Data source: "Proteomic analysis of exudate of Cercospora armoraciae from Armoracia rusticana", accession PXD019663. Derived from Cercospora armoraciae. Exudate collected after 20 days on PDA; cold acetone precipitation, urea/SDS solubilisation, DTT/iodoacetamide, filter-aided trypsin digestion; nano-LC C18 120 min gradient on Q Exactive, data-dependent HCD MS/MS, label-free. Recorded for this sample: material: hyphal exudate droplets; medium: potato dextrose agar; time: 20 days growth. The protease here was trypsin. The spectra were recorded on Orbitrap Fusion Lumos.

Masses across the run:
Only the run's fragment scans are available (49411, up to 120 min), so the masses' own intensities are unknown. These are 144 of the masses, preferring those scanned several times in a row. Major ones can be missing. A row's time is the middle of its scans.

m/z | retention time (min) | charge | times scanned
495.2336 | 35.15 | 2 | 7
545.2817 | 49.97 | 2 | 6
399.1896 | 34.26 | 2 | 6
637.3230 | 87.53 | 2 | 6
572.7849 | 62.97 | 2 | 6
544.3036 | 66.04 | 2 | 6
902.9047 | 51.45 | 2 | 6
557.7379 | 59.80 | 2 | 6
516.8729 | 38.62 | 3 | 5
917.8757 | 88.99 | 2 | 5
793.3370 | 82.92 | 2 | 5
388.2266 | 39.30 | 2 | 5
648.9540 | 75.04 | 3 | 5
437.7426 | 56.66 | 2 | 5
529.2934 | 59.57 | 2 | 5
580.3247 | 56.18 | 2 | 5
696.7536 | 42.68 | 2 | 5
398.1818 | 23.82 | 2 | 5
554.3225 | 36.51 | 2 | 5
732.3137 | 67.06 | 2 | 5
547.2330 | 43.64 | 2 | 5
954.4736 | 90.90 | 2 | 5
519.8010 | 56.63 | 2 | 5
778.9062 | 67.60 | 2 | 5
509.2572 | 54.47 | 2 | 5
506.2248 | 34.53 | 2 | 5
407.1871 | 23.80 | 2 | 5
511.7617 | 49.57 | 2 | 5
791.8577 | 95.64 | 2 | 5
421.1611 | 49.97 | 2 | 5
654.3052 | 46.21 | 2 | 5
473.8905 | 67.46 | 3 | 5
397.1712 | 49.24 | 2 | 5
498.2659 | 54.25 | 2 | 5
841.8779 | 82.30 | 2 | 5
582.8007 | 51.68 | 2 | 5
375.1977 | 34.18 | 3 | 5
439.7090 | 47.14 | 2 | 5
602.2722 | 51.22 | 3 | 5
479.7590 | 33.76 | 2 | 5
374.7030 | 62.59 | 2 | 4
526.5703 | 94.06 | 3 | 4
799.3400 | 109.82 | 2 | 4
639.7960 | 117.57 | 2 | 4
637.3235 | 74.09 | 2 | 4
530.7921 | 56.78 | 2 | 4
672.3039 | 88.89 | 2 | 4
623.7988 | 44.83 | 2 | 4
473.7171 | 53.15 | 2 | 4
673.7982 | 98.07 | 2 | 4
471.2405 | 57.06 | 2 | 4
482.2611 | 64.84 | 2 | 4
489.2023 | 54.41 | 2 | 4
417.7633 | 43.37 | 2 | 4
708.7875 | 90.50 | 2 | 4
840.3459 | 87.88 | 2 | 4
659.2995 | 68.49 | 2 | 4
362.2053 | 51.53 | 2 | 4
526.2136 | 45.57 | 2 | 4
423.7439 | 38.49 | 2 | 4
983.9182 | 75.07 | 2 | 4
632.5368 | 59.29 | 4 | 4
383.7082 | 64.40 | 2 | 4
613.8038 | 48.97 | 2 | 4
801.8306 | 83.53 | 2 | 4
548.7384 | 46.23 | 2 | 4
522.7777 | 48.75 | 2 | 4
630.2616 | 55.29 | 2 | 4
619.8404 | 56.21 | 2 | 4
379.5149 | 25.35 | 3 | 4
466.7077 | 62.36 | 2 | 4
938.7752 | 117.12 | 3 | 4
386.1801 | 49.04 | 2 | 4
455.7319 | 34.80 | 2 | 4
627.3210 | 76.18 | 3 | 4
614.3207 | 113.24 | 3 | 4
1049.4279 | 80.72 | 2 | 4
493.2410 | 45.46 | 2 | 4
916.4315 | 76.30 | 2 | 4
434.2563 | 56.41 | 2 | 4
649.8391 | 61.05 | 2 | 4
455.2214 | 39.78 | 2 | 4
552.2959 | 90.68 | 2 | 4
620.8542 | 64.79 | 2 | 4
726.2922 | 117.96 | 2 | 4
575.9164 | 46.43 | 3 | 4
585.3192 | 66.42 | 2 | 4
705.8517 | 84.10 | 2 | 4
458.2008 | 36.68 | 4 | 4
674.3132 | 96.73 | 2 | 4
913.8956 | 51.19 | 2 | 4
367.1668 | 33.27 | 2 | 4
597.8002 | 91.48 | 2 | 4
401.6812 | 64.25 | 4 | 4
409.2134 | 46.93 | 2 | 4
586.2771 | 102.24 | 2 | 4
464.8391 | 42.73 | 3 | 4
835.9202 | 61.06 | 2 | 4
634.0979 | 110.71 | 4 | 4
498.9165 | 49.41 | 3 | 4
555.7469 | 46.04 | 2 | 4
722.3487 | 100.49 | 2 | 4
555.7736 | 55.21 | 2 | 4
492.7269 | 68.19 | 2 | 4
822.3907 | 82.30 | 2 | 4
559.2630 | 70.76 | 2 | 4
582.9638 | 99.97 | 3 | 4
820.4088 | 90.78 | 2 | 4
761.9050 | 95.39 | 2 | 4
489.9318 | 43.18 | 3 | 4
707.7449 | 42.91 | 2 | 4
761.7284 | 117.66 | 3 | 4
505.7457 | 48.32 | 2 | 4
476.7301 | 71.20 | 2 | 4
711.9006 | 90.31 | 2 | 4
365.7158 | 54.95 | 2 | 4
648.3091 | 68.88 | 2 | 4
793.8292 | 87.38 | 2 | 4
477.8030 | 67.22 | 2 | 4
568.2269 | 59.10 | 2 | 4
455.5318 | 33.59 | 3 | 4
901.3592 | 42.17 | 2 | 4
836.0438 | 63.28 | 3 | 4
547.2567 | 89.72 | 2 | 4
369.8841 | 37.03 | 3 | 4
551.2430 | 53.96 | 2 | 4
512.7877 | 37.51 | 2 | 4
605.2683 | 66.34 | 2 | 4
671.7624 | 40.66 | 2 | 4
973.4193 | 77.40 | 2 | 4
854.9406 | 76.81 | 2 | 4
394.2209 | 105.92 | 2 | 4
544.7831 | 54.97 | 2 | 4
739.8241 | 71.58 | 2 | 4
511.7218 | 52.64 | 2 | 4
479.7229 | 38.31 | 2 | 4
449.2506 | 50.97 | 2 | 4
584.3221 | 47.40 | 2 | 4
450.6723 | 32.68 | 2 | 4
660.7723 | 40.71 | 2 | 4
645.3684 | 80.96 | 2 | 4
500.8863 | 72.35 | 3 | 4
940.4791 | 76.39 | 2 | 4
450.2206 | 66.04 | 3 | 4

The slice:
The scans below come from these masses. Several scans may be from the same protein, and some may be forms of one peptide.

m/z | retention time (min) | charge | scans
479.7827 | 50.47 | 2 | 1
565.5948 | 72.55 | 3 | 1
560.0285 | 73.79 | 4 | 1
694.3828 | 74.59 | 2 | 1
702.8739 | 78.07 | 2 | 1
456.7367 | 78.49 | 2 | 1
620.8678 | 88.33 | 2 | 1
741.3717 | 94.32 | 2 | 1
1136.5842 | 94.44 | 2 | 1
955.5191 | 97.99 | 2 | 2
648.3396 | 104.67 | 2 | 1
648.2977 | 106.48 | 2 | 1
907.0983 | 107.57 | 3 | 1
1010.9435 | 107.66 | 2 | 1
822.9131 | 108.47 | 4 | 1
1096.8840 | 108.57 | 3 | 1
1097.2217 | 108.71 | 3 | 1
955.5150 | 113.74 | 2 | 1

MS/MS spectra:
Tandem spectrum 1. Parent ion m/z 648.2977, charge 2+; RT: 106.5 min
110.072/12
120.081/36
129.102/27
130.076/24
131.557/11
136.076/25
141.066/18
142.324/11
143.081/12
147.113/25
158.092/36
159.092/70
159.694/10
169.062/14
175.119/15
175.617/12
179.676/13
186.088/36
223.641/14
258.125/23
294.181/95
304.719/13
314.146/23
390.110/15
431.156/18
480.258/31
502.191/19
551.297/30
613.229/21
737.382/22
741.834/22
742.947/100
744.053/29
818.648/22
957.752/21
Matched peaks: 147.11 is y1 +K, 294.18 is y2 +F, 480.26 is y3 +W, 551.30 is y4 +A, 737.38 is y5 +W, 186.09 is b2 +NA, 314.15 is b3 +Q, 129.10 is y1-18, 169.06 is b2-17, 158.09 is a2, 258.13 is internal WA, 431.16 is internal DEW, 502.19 is internal DEWA, 120.08 is F immonium, 159.09 is W immonium
Ranked matches:
- NAQDEWAWFK isolated at M+1	very high, 99%
Protein: Glycosyl hydrolase (CKM354_001160600, A0A9P3CSK4, Cercospora kikuchii)

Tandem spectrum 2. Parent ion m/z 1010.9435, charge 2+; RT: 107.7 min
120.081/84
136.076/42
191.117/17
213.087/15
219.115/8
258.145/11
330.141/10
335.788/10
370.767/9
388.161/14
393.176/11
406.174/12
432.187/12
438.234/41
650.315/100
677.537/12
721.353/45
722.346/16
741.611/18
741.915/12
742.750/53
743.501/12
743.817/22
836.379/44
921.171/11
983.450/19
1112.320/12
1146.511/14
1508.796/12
Matched peaks: 438.23 is y3 +YQK, 650.32 is y5 +PD, 721.35 is y6 +A, 836.38 is y7 +D, 983.45 is y8 +F, 1146.51 is y9 +Y, 219.12 is b2 +FA, 258.15 is y2-17, 191.12 is a2, 213.09 is internal PD, 120.08 is F immonium, 136.08 is Y immonium
Ranked matches:
- FASGGGFSYYFDAPDYQK isolated at M+1	high, 90%
Protein: tripeptidyl-peptidase II (CKM354_000927400, A0A9P3CUU4, Cercospora kikuchii)

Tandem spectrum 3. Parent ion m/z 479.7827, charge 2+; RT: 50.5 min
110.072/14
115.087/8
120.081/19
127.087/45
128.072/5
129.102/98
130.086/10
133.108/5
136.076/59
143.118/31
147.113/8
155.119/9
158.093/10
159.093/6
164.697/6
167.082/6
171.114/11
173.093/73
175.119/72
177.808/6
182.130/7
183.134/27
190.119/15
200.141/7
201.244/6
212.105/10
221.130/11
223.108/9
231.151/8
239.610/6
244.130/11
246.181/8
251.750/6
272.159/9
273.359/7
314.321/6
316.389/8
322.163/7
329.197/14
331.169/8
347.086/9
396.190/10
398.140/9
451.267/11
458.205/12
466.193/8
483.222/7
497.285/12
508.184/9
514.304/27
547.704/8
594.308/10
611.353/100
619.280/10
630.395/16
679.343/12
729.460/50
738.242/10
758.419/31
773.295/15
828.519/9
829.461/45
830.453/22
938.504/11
Matched peaks: 175.12 is y1 +R, 514.30 is y4 +PLE, 611.35 is y5 +P, 758.42 is y6 +F, 829.46 is y7 +A, 200.14 is b2 +KA, 158.09 is y1-17, 182.13 is b2-18, 329.20 is b3-18, 120.08 is F immonium
Ranked matches:
- KAFPPLER isolated at M+1	very high, 99%
Protein: Uncharacterized protein (CKM354_000163300, A0A9P3CD44, Cercospora kikuchii)

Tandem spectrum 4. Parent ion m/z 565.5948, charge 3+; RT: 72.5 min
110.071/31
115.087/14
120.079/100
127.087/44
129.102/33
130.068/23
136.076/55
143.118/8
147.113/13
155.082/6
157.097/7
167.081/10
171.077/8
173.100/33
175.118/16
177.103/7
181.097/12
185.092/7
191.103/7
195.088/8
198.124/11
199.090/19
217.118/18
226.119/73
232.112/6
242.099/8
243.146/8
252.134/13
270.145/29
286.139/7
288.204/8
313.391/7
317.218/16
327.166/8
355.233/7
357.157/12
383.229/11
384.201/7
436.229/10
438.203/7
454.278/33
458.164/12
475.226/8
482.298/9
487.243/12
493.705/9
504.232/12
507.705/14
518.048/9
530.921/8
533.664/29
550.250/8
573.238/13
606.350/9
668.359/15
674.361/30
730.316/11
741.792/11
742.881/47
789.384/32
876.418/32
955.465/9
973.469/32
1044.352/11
Matched peaks: 147.11 is y1 +K, 317.22 is y3 +GL, 454.28 is y4 +H, 674.36 is y6 +GY, 789.38 is y7 +D, 876.42 is y8 +S, 973.47 is y9 +P, 487.24 is y9^2, 504.23 is b4, 129.10 is y1-18, 955.47 is y9-18, 573.24 is b5-18, 357.16 is internal PQM, 110.07 is H immonium, 120.08 is F immonium, 136.08 is Y immonium
Ranked matches:
- FPQMSEPSDGYHGLK isolated at M+2	very high, 99%
Protein: O-acetylhomoserine aminocarboxypropyltransferase (CKM354_000969300, A0A9P3CPZ3, Cercospora kikuchii)

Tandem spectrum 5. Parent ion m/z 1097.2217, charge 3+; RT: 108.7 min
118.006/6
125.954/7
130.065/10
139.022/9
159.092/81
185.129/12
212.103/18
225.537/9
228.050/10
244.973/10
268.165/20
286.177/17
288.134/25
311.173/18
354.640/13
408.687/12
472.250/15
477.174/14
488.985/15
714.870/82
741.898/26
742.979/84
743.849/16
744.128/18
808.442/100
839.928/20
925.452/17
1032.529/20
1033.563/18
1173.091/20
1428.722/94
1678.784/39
Matched peaks: 808.44 is y7, 1032.53 is y9 +SH, 1428.72 is y13, 714.87 is y13^2, 839.93 is y15^2 +SY, 1173.09 is y21^2, 185.13 is b2 +LA, 286.18 is b3 +T, 472.25 is b4 +W, 268.17 is b3-18, 925.45 is b8-17, 212.10 is internal NP, 288.13 is internal TW, 311.17 is internal PNV, 159.09 is W immonium
Ranked matches:
- LATWLENNPNVAWVSYPGLESHPSHQLAR isolated at M+3	high, 90%
Protein: O-acetylhomoserine aminocarboxypropyltransferase (CKM354_000969300, A0A9P3CPZ3, Cercospora kikuchii)

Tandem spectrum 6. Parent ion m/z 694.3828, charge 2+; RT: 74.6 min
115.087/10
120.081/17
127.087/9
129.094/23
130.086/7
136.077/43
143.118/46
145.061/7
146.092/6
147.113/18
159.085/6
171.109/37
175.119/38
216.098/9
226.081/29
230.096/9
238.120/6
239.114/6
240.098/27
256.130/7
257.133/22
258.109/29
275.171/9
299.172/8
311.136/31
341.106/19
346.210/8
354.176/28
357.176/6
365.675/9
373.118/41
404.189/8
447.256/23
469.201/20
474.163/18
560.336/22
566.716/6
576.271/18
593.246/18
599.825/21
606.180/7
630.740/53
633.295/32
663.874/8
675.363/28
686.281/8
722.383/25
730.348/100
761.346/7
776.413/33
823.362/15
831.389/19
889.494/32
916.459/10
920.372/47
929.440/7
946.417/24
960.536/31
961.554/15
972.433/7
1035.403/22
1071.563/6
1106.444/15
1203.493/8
Matched peaks: 147.11 is y1 +K, 275.17 is y2 +Q, 346.21 is y3 +A, 447.26 is y4 +T, 560.34 is y5 +L, 675.36 is y6 +D, 776.41 is y7 +T, 889.49 is y8 +L, 960.54 is y9 +A, 299.17 is b3 +AVQ, 130.09 is y1-17, 1071.56 is y10-17, 599.83 is y11-18^2, 143.12 is a2
Ranked matches:
- AVQQALTDLTAQK isolated at M+1	very high, 99%
Protein: Cell wall mannoprotein 1 (CB0940_11111, A0A2G5HEP5, Cercospora beticola)

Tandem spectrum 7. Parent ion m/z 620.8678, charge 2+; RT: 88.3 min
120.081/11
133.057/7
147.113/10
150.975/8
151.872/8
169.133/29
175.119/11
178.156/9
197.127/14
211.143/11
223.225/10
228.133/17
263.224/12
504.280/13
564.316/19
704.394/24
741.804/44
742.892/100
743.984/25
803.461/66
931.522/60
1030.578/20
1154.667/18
Matched peaks: 175.12 is y1 +R, 504.28 is y4 +LSE, 704.39 is y6 +SI, 803.46 is y7 +V, 931.52 is y8 +Q, 1030.58 is y9 +V, 564.32 is y10^2 +P, 211.14 is b2 +IP, 169.13 is internal PV-28, 197.13 is internal PV, 228.13 is internal VQ
Ranked matches:
- IPVQVSILSER	very high, 99%
Protein: 5-oxoprolinase (CKM354_001191600, A0A9P3FII8, Cercospora kikuchii)

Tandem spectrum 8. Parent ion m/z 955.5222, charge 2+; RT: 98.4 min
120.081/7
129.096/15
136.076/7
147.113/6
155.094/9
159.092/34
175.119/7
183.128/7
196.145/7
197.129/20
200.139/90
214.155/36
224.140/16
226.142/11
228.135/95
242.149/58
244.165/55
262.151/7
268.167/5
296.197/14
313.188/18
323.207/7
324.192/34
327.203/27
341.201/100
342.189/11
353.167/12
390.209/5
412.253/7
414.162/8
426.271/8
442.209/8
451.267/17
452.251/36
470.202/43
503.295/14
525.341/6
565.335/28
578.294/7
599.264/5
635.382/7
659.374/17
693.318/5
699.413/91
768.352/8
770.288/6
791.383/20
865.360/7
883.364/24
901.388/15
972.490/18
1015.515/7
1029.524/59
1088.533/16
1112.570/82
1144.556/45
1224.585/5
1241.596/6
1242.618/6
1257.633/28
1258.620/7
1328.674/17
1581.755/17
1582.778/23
Matched peaks: 147.11 is y1 +K, 244.17 is y2 +P, 659.37 is y7, 1029.52 is y11, 1144.56 is y12 +N[Deamidated], 1257.63 is y13 +L, 1328.67 is y14 +A, 242.15 is b2 +QL, 224.14 is b2-18, 323.21 is b3-18, 324.19 is b3-17, 451.27 is b4-18, 452.25 is b4-17, 565.34 is b5-17, 635.38 is b6-18, 214.16 is a2, 313.19 is internal QLA, 412.25 is internal VQLA, 426.27 is internal QLAL
Ranked matches:
- QLVQLALN[Deamidated]GPTDGSSALPK	high, 90%
Protein: tripeptidyl-peptidase II (CKM354_000927400, A0A9P3CUU4, Cercospora kikuchii)

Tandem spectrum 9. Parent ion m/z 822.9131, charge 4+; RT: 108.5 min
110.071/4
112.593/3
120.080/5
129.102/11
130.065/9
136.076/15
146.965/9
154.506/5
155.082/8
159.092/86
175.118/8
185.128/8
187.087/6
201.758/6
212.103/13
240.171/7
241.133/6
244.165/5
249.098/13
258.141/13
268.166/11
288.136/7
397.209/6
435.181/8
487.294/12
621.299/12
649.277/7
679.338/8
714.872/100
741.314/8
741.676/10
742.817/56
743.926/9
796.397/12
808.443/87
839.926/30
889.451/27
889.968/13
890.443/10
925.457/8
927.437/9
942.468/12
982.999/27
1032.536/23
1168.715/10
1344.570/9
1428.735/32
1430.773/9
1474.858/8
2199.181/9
Matched peaks: 175.12 is y1 +R, 487.29 is y4 +QLA, 808.44 is y7 +PSH, 1032.54 is y9 +SH, 1428.74 is y13, 714.87 is y13^2, 796.40 is y14^2 +Y, 839.93 is y15^2 +S, 889.45 is y16^2 +V, 185.13 is b2 +LA, 942.47 is b8, 268.17 is b3-18, 155.08 is internal PG, 212.10 is internal NP, 288.14 is internal TW, 397.21 is internal PGLE, 621.30 is internal PGLESH, 110.07 is H immonium, 136.08 is Y immonium, 159.09 is W immonium
Ranked matches:
- LATWLENNPN[Deamidated]VAWVSYPGLESHPSHQLAR isolated at M+1	low, 55%
- LATWLENNPNVAWVSYPGLESHPSHQLAR isolated at M+2	very low, 25%
- other	very low, 20%
The 1 Da shift has two readings: isotope or deamidation.
Protein: O-acetylhomoserine aminocarboxypropyltransferase (CKM354_000969300, A0A9P3CPZ3, Cercospora kikuchii)

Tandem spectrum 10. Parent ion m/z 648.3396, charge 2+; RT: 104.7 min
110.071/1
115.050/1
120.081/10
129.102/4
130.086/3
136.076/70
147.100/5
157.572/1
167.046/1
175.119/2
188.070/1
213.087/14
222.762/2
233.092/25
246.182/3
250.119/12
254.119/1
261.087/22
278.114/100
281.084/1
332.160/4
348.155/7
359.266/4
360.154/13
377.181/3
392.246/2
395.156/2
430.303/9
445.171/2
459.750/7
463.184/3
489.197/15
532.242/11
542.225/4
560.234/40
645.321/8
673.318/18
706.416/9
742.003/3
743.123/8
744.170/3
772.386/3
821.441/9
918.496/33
Matched peaks: 246.18 is y2 +VK, 359.27 is y3 +I, 430.30 is y4 +A, 706.42 is y6 +FE, 821.44 is y7 +D, 918.50 is y8 +P, 459.75 is y8^2, 278.11 is b2 +YN, 377.18 is b3 +V, 129.10 is y1-18, 130.09 is y1-17, 261.09 is b2-17, 360.15 is b3-17, 250.12 is a2, 213.09 is internal PD, 348.16 is internal FEA, 463.18 is internal DFEA, 489.20 is internal PDFE, 560.23 is internal PDFEA, 673.32 is internal PDFEAI, 120.08 is F immonium, 136.08 is Y immonium
Ranked matches:
- YNVPDFEAIVK isolated at M+1	very high, 99%
Protein: O-acetylhomoserine aminocarboxypropyltransferase (CKM354_000969300, A0A9P3CPZ3, Cercospora kikuchii)

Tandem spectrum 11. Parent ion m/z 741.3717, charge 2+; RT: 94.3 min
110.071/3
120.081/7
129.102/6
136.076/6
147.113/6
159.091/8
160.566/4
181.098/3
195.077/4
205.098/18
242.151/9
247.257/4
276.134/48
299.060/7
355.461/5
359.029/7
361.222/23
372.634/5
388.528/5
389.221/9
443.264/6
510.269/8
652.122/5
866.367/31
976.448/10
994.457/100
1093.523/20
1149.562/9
Matched peaks: 147.11 is y1 +K, 994.46 is y9, 1093.52 is y10 +V, 205.10 is b2 +FG, 276.13 is b3 +A, 389.22 is b4 +L, 1149.56 is b12, 129.10 is y1-18, 976.45 is y9-18, 361.22 is a4, 242.15 is internal GAL, 120.08 is F immonium, 159.09 is W immonium
Ranked matches:
- FGALVPSTPEGAWK and a sodium ion in place of a proton (+21.982 Da), position not fixed by the fragments	low, 40%
- other	low, 60%
Protein: Uncharacterized protein (CKM354_000163300, A0A9P3CD44, Cercospora kikuchii), if the peptide is right

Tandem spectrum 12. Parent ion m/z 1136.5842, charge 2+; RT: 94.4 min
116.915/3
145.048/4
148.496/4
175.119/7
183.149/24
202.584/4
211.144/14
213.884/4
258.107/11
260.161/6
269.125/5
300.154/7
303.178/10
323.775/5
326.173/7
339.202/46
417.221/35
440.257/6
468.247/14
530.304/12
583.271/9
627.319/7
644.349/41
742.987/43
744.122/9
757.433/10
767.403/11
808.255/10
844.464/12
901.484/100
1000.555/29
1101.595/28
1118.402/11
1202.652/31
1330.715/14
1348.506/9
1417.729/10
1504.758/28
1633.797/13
Matched peaks: 175.12 is y1 +R, 303.18 is y2 +Q, 417.22 is y3 +N, 530.30 is y4 +L, 644.35 is y5 +N, 757.43 is y6 +I, 844.46 is y7 +S, 901.48 is y8 +G, 1000.56 is y9 +V, 1101.60 is y10 +T, 1202.65 is y11 +T, 1330.72 is y12 +Q, 1417.73 is y13 +S, 1504.76 is y14 +S, 1633.80 is y15 +E, 300.15 is b3 +AID, 767.40 is b7, 627.32 is y5-17, 183.15 is internal PL-28, 211.14 is internal PL, 258.11 is internal QE, 326.17 is internal IDP, 339.20 is internal PLQ, 468.25 is internal PLQE
Ranked matches:
- AIDPLQESSQTTVGSINLNQR isolated at M+1	very high, 99%
Protein: Uncharacterized protein (CKM354_000163300, A0A9P3CD44, Cercospora kikuchii)

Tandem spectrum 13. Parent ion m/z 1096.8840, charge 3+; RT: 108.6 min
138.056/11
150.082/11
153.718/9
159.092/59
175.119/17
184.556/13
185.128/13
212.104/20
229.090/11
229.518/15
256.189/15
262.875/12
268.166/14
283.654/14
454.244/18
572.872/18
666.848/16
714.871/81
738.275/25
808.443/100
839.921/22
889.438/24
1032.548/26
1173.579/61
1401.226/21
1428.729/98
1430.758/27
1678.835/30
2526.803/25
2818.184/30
Matched peaks: 175.12 is y1 +R, 808.44 is y7, 1428.73 is y13, 714.87 is y13^2, 1678.84 is y15 +SY, 839.92 is y15^2, 1173.58 is y21^2, 185.13 is b2 +LA, 268.17 is b3-18, 454.24 is b4-18, 212.10 is internal NP, 159.09 is W immonium
Ranked matches:
- LATWLENNPN[Deamidated]VAWVSYPGLESHPSHQLAR isolated at M+1	low, 60%
- LATWLENNPNVAWVSYPGLESHPSHQLAR isolated at M+2	very low, 25%
- other	very low, 15%
The 1 Da shift has two readings: isotope or deamidation.
Protein: O-acetylhomoserine aminocarboxypropyltransferase (CKM354_000969300, A0A9P3CPZ3, Cercospora kikuchii)

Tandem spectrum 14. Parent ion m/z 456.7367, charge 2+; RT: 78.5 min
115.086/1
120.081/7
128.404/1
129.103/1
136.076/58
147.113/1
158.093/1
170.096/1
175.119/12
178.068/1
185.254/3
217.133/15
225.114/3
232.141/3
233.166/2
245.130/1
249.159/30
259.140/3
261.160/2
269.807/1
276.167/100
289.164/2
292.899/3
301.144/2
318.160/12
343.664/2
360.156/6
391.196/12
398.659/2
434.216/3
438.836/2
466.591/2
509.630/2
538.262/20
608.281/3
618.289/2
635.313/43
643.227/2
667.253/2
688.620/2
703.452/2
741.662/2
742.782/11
Matched peaks: 175.12 is y1 +R, 276.17 is y2 +T, 391.20 is y3 +D, 538.26 is y4 +F, 635.31 is y5 +P, 318.16 is y5^2, 158.09 is y1-17, 618.29 is b5-18, 249.16 is a2, 217.13 is internal PF-28, 245.13 is internal PF, 360.16 is internal PFD, 120.08 is F immonium, 136.08 is Y immonium
Ranked matches:
- IYPFDTR isolated at M+1	very high, 99%
Protein: Uncharacterized protein (CKM354_000163300, A0A9P3CD44, Cercospora kikuchii)

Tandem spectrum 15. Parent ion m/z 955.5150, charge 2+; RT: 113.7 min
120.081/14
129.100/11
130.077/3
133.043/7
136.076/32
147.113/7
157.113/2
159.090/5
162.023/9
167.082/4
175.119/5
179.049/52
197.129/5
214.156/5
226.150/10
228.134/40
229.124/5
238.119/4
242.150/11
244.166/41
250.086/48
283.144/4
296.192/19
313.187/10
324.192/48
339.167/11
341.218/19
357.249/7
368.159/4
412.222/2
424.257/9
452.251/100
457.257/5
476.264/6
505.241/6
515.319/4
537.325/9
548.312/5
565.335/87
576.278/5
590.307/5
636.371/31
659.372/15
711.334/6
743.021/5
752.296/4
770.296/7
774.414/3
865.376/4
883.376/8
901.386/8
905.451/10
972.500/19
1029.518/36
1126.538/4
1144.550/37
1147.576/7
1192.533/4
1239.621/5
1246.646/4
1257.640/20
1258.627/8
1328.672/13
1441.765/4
Same precursor as scan 8, but 15 min later. Shared peaks include that scan's b2, y1, y2, y7, y11, y12, y13 and y14.
Matched peaks: 147.11 is y1 +K, 244.17 is y2 +P, 357.25 is y3 +L, 515.32 is y5 +SA, 659.37 is y7 +GS, 972.50 is y10 +PTD, 1029.52 is y11 +G, 1144.55 is y12 +N[Deamidated], 1257.64 is y13 +L, 1328.67 is y14 +A, 1441.77 is y15 +L, 242.15 is b2 +QL, 341.22 is b3 +V, 1126.54 is y12-18, 1239.62 is y13-18, 324.19 is b3-17, 452.25 is b4-17, 565.34 is b5-17, 636.37 is b6-17, 214.16 is a2, 228.13 is internal VQ, 313.19 is internal QLA
Ranked matches:
- QLVQLALN[Deamidated]GPTDGSSALPK	very high, 99%
Protein: tripeptidyl-peptidase II (CKM354_000927400, A0A9P3CUU4, Cercospora kikuchii)

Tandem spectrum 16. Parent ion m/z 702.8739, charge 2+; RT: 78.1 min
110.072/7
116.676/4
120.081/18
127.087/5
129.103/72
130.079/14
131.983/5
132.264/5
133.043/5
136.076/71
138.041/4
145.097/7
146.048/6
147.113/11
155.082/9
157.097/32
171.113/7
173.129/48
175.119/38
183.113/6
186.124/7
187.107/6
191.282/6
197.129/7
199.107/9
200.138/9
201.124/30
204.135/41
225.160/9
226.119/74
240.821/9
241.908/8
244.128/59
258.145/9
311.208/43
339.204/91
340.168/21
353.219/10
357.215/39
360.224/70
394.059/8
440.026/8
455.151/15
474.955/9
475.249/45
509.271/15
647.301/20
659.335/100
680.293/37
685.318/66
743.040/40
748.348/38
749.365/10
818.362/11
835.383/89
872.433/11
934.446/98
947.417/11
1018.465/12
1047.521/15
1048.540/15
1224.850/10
Matched peaks: 147.11 is y1 +K, 204.14 is y2 +G, 360.22 is y4 +GV, 475.25 is y5 +D, 647.30 is y7 +GD, 748.35 is y8 +T, 835.38 is y9 +S, 934.45 is y10 +V, 1047.52 is y11 +I, 157.10 is b2 +GV, 244.13 is b3 +S, 357.22 is b4 +L, 186.12 is y2-18, 187.11 is y2-17, 818.36 is y9-17, 226.12 is b3-18, 339.20 is b4-18, 129.10 is a2, 173.13 is internal SL-28, 183.11 is internal SL-18, 201.12 is internal SL
Ranked matches:
- GVSLIVSTGDDGVGK isolated at M+1	very high, 99%
Protein: tripeptidyl-peptidase II (CKM354_000927400, A0A9P3CUU4, Cercospora kikuchii)

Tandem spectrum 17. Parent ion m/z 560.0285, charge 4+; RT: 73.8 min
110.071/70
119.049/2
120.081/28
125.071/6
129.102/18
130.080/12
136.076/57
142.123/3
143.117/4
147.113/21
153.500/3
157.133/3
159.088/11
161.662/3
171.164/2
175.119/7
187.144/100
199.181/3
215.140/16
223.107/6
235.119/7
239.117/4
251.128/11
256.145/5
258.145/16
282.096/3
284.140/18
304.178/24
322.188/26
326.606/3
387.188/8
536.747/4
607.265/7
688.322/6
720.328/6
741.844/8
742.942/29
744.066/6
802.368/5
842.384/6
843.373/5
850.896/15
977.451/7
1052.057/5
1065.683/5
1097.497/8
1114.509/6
Matched peaks: 147.11 is y1 +K, 607.27 is y5, 977.45 is y8 +EQL, 1114.51 is y9 +H, 802.37 is y13^2, 850.90 is y14^2 +P, 215.14 is b2 +TL, 129.10 is y1-18, 258.15 is y2-18, 387.19 is y3-18, 842.38 is y14-17^2, 187.14 is a2, 235.12 is internal HP, 239.12 is internal TH, 256.15 is internal PW-28, 284.14 is internal PW, 322.19 is internal AIH, 110.07 is H immonium
Ranked matches:
- TLAIHPWTTTHEQLSDEEK isolated at M+1	high, 90%
Protein: O-acetylhomoserine aminocarboxypropyltransferase (CKM354_000969300, A0A9P3CPZ3, Cercospora kikuchii)

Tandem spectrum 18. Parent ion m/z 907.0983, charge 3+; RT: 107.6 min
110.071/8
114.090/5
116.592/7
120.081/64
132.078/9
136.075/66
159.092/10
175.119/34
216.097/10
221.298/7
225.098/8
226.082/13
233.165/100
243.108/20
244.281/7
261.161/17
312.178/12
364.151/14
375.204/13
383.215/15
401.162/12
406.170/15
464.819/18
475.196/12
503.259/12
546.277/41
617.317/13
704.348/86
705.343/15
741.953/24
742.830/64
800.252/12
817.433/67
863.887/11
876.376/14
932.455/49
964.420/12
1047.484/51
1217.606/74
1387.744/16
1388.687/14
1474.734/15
Matched peaks: 175.12 is y1 +R, 312.18 is y2 +H, 383.22 is y3 +A, 546.28 is y4 +Y, 617.32 is y5 +A, 704.35 is y6 +S, 817.43 is y7 +I, 932.46 is y8 +D, 1047.48 is y9 +D, 1217.61 is y11 +GI, 1474.73 is y14 +SGL, 261.16 is b2 +FI, 375.20 is b3 +N, 503.26 is b4 +Q, 233.17 is a2, 216.10 is internal SQ, 243.11 is internal NQ, 364.15 is internal YEA, 406.17 is internal NQY, 110.07 is H immonium, 120.08 is F immonium, 136.08 is Y immonium
Ranked matches:
- FINQYEAYSQSGLGIDDISAYAHR isolated at M+1	very high, 99%
Protein: Glycosyl hydrolase (CKM354_001160600, A0A9P3CSK4, Cercospora kikuchii)

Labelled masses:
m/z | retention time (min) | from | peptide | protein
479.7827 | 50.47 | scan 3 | KAFPPLER isolated at M+1 | Uncharacterized protein (A0A9P3CD44)
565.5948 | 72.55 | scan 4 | FPQMSEPSDGYHGLK isolated at M+2 | O-acetylhomoserine aminocarboxypropyltransferase (A0A9P3CPZ3)
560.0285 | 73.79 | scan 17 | TLAIHPWTTTHEQLSDEEK isolated at M+1 | O-acetylhomoserine aminocarboxypropyltransferase (A0A9P3CPZ3)
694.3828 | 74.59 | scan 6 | AVQQALTDLTAQK isolated at M+1 | Cell wall mannoprotein 1 (A0A2G5HEP5)
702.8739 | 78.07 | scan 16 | GVSLIVSTGDDGVGK isolated at M+1 | tripeptidyl-peptidase II (A0A9P3CUU4)
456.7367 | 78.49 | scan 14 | IYPFDTR isolated at M+1 | Uncharacterized protein (A0A9P3CD44)
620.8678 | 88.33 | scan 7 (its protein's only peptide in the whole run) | IPVQVSILSER | 5-oxoprolinase (A0A9P3FII8) (rests on one peptide)
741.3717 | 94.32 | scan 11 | FGALVPSTPEGAWK and a sodium ion in place of a proton (+21.982 Da), position not fixed by the fragments (only a guess) | Uncharacterized protein (A0A9P3CD44), if the peptide is right
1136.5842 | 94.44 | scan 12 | AIDPLQESSQTTVGSINLNQR isolated at M+1 | Uncharacterized protein (A0A9P3CD44)
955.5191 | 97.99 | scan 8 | QLVQLALN[Deamidated]GPTDGSSALPK | tripeptidyl-peptidase II (A0A9P3CUU4)
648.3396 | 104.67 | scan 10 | YNVPDFEAIVK isolated at M+1 | O-acetylhomoserine aminocarboxypropyltransferase (A0A9P3CPZ3)
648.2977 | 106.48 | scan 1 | NAQDEWAWFK isolated at M+1 | Glycosyl hydrolase (A0A9P3CSK4)
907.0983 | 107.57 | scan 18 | FINQYEAYSQSGLGIDDISAYAHR isolated at M+1 | Glycosyl hydrolase (A0A9P3CSK4)
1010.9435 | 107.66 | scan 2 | FASGGGFSYYFDAPDYQK isolated at M+1 | tripeptidyl-peptidase II (A0A9P3CUU4)
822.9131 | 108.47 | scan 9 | LATWLENNPN[Deamidated]VAWVSYPGLESHPSHQLAR isolated at M+1 (uncertain) | O-acetylhomoserine aminocarboxypropyltransferase (A0A9P3CPZ3)
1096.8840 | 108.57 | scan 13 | LATWLENNPN[Deamidated]VAWVSYPGLESHPSHQLAR isolated at M+1 (uncertain) | O-acetylhomoserine aminocarboxypropyltransferase (A0A9P3CPZ3)
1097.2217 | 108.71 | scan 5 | LATWLENNPNVAWVSYPGLESHPSHQLAR isolated at M+3 | O-acetylhomoserine aminocarboxypropyltransferase (A0A9P3CPZ3)
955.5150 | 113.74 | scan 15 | QLVQLALN[Deamidated]GPTDGSSALPK | tripeptidyl-peptidase II (A0A9P3CUU4)

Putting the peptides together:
- Scans 1 and 18: 2 peptides of Glycosyl hydrolase (CKM354_001160600, A0A9P3CSK4, Cercospora kikuchii). These scans cover residues 198-221 and 309-318 of its 596 residues.
- Scans 2, 8, 15 and 16: 3 peptides of tripeptidyl-peptidase II (CKM354_000927400, A0A9P3CUU4, Cercospora kikuchii). These scans cover residues 452-466, 509-526 and 651-669 of its 674 residues.
- Scans 3, 12 and 14: 3 peptides of Uncharacterized protein (CKM354_000163300, A0A9P3CD44, Cercospora kikuchii). These scans cover residues 66-73, 168-174 and 274-294 of its 342 residues. Scan 11 may belong here too.
- Scans 4, 5, 9, 10, 13 and 17: 4 peptides of O-acetylhomoserine aminocarboxypropyltransferase (CKM354_000969300, A0A9P3CPZ3, Cercospora kikuchii). These scans cover residues 164-174, 242-256, 311-339 and 382-400 of its 459 residues.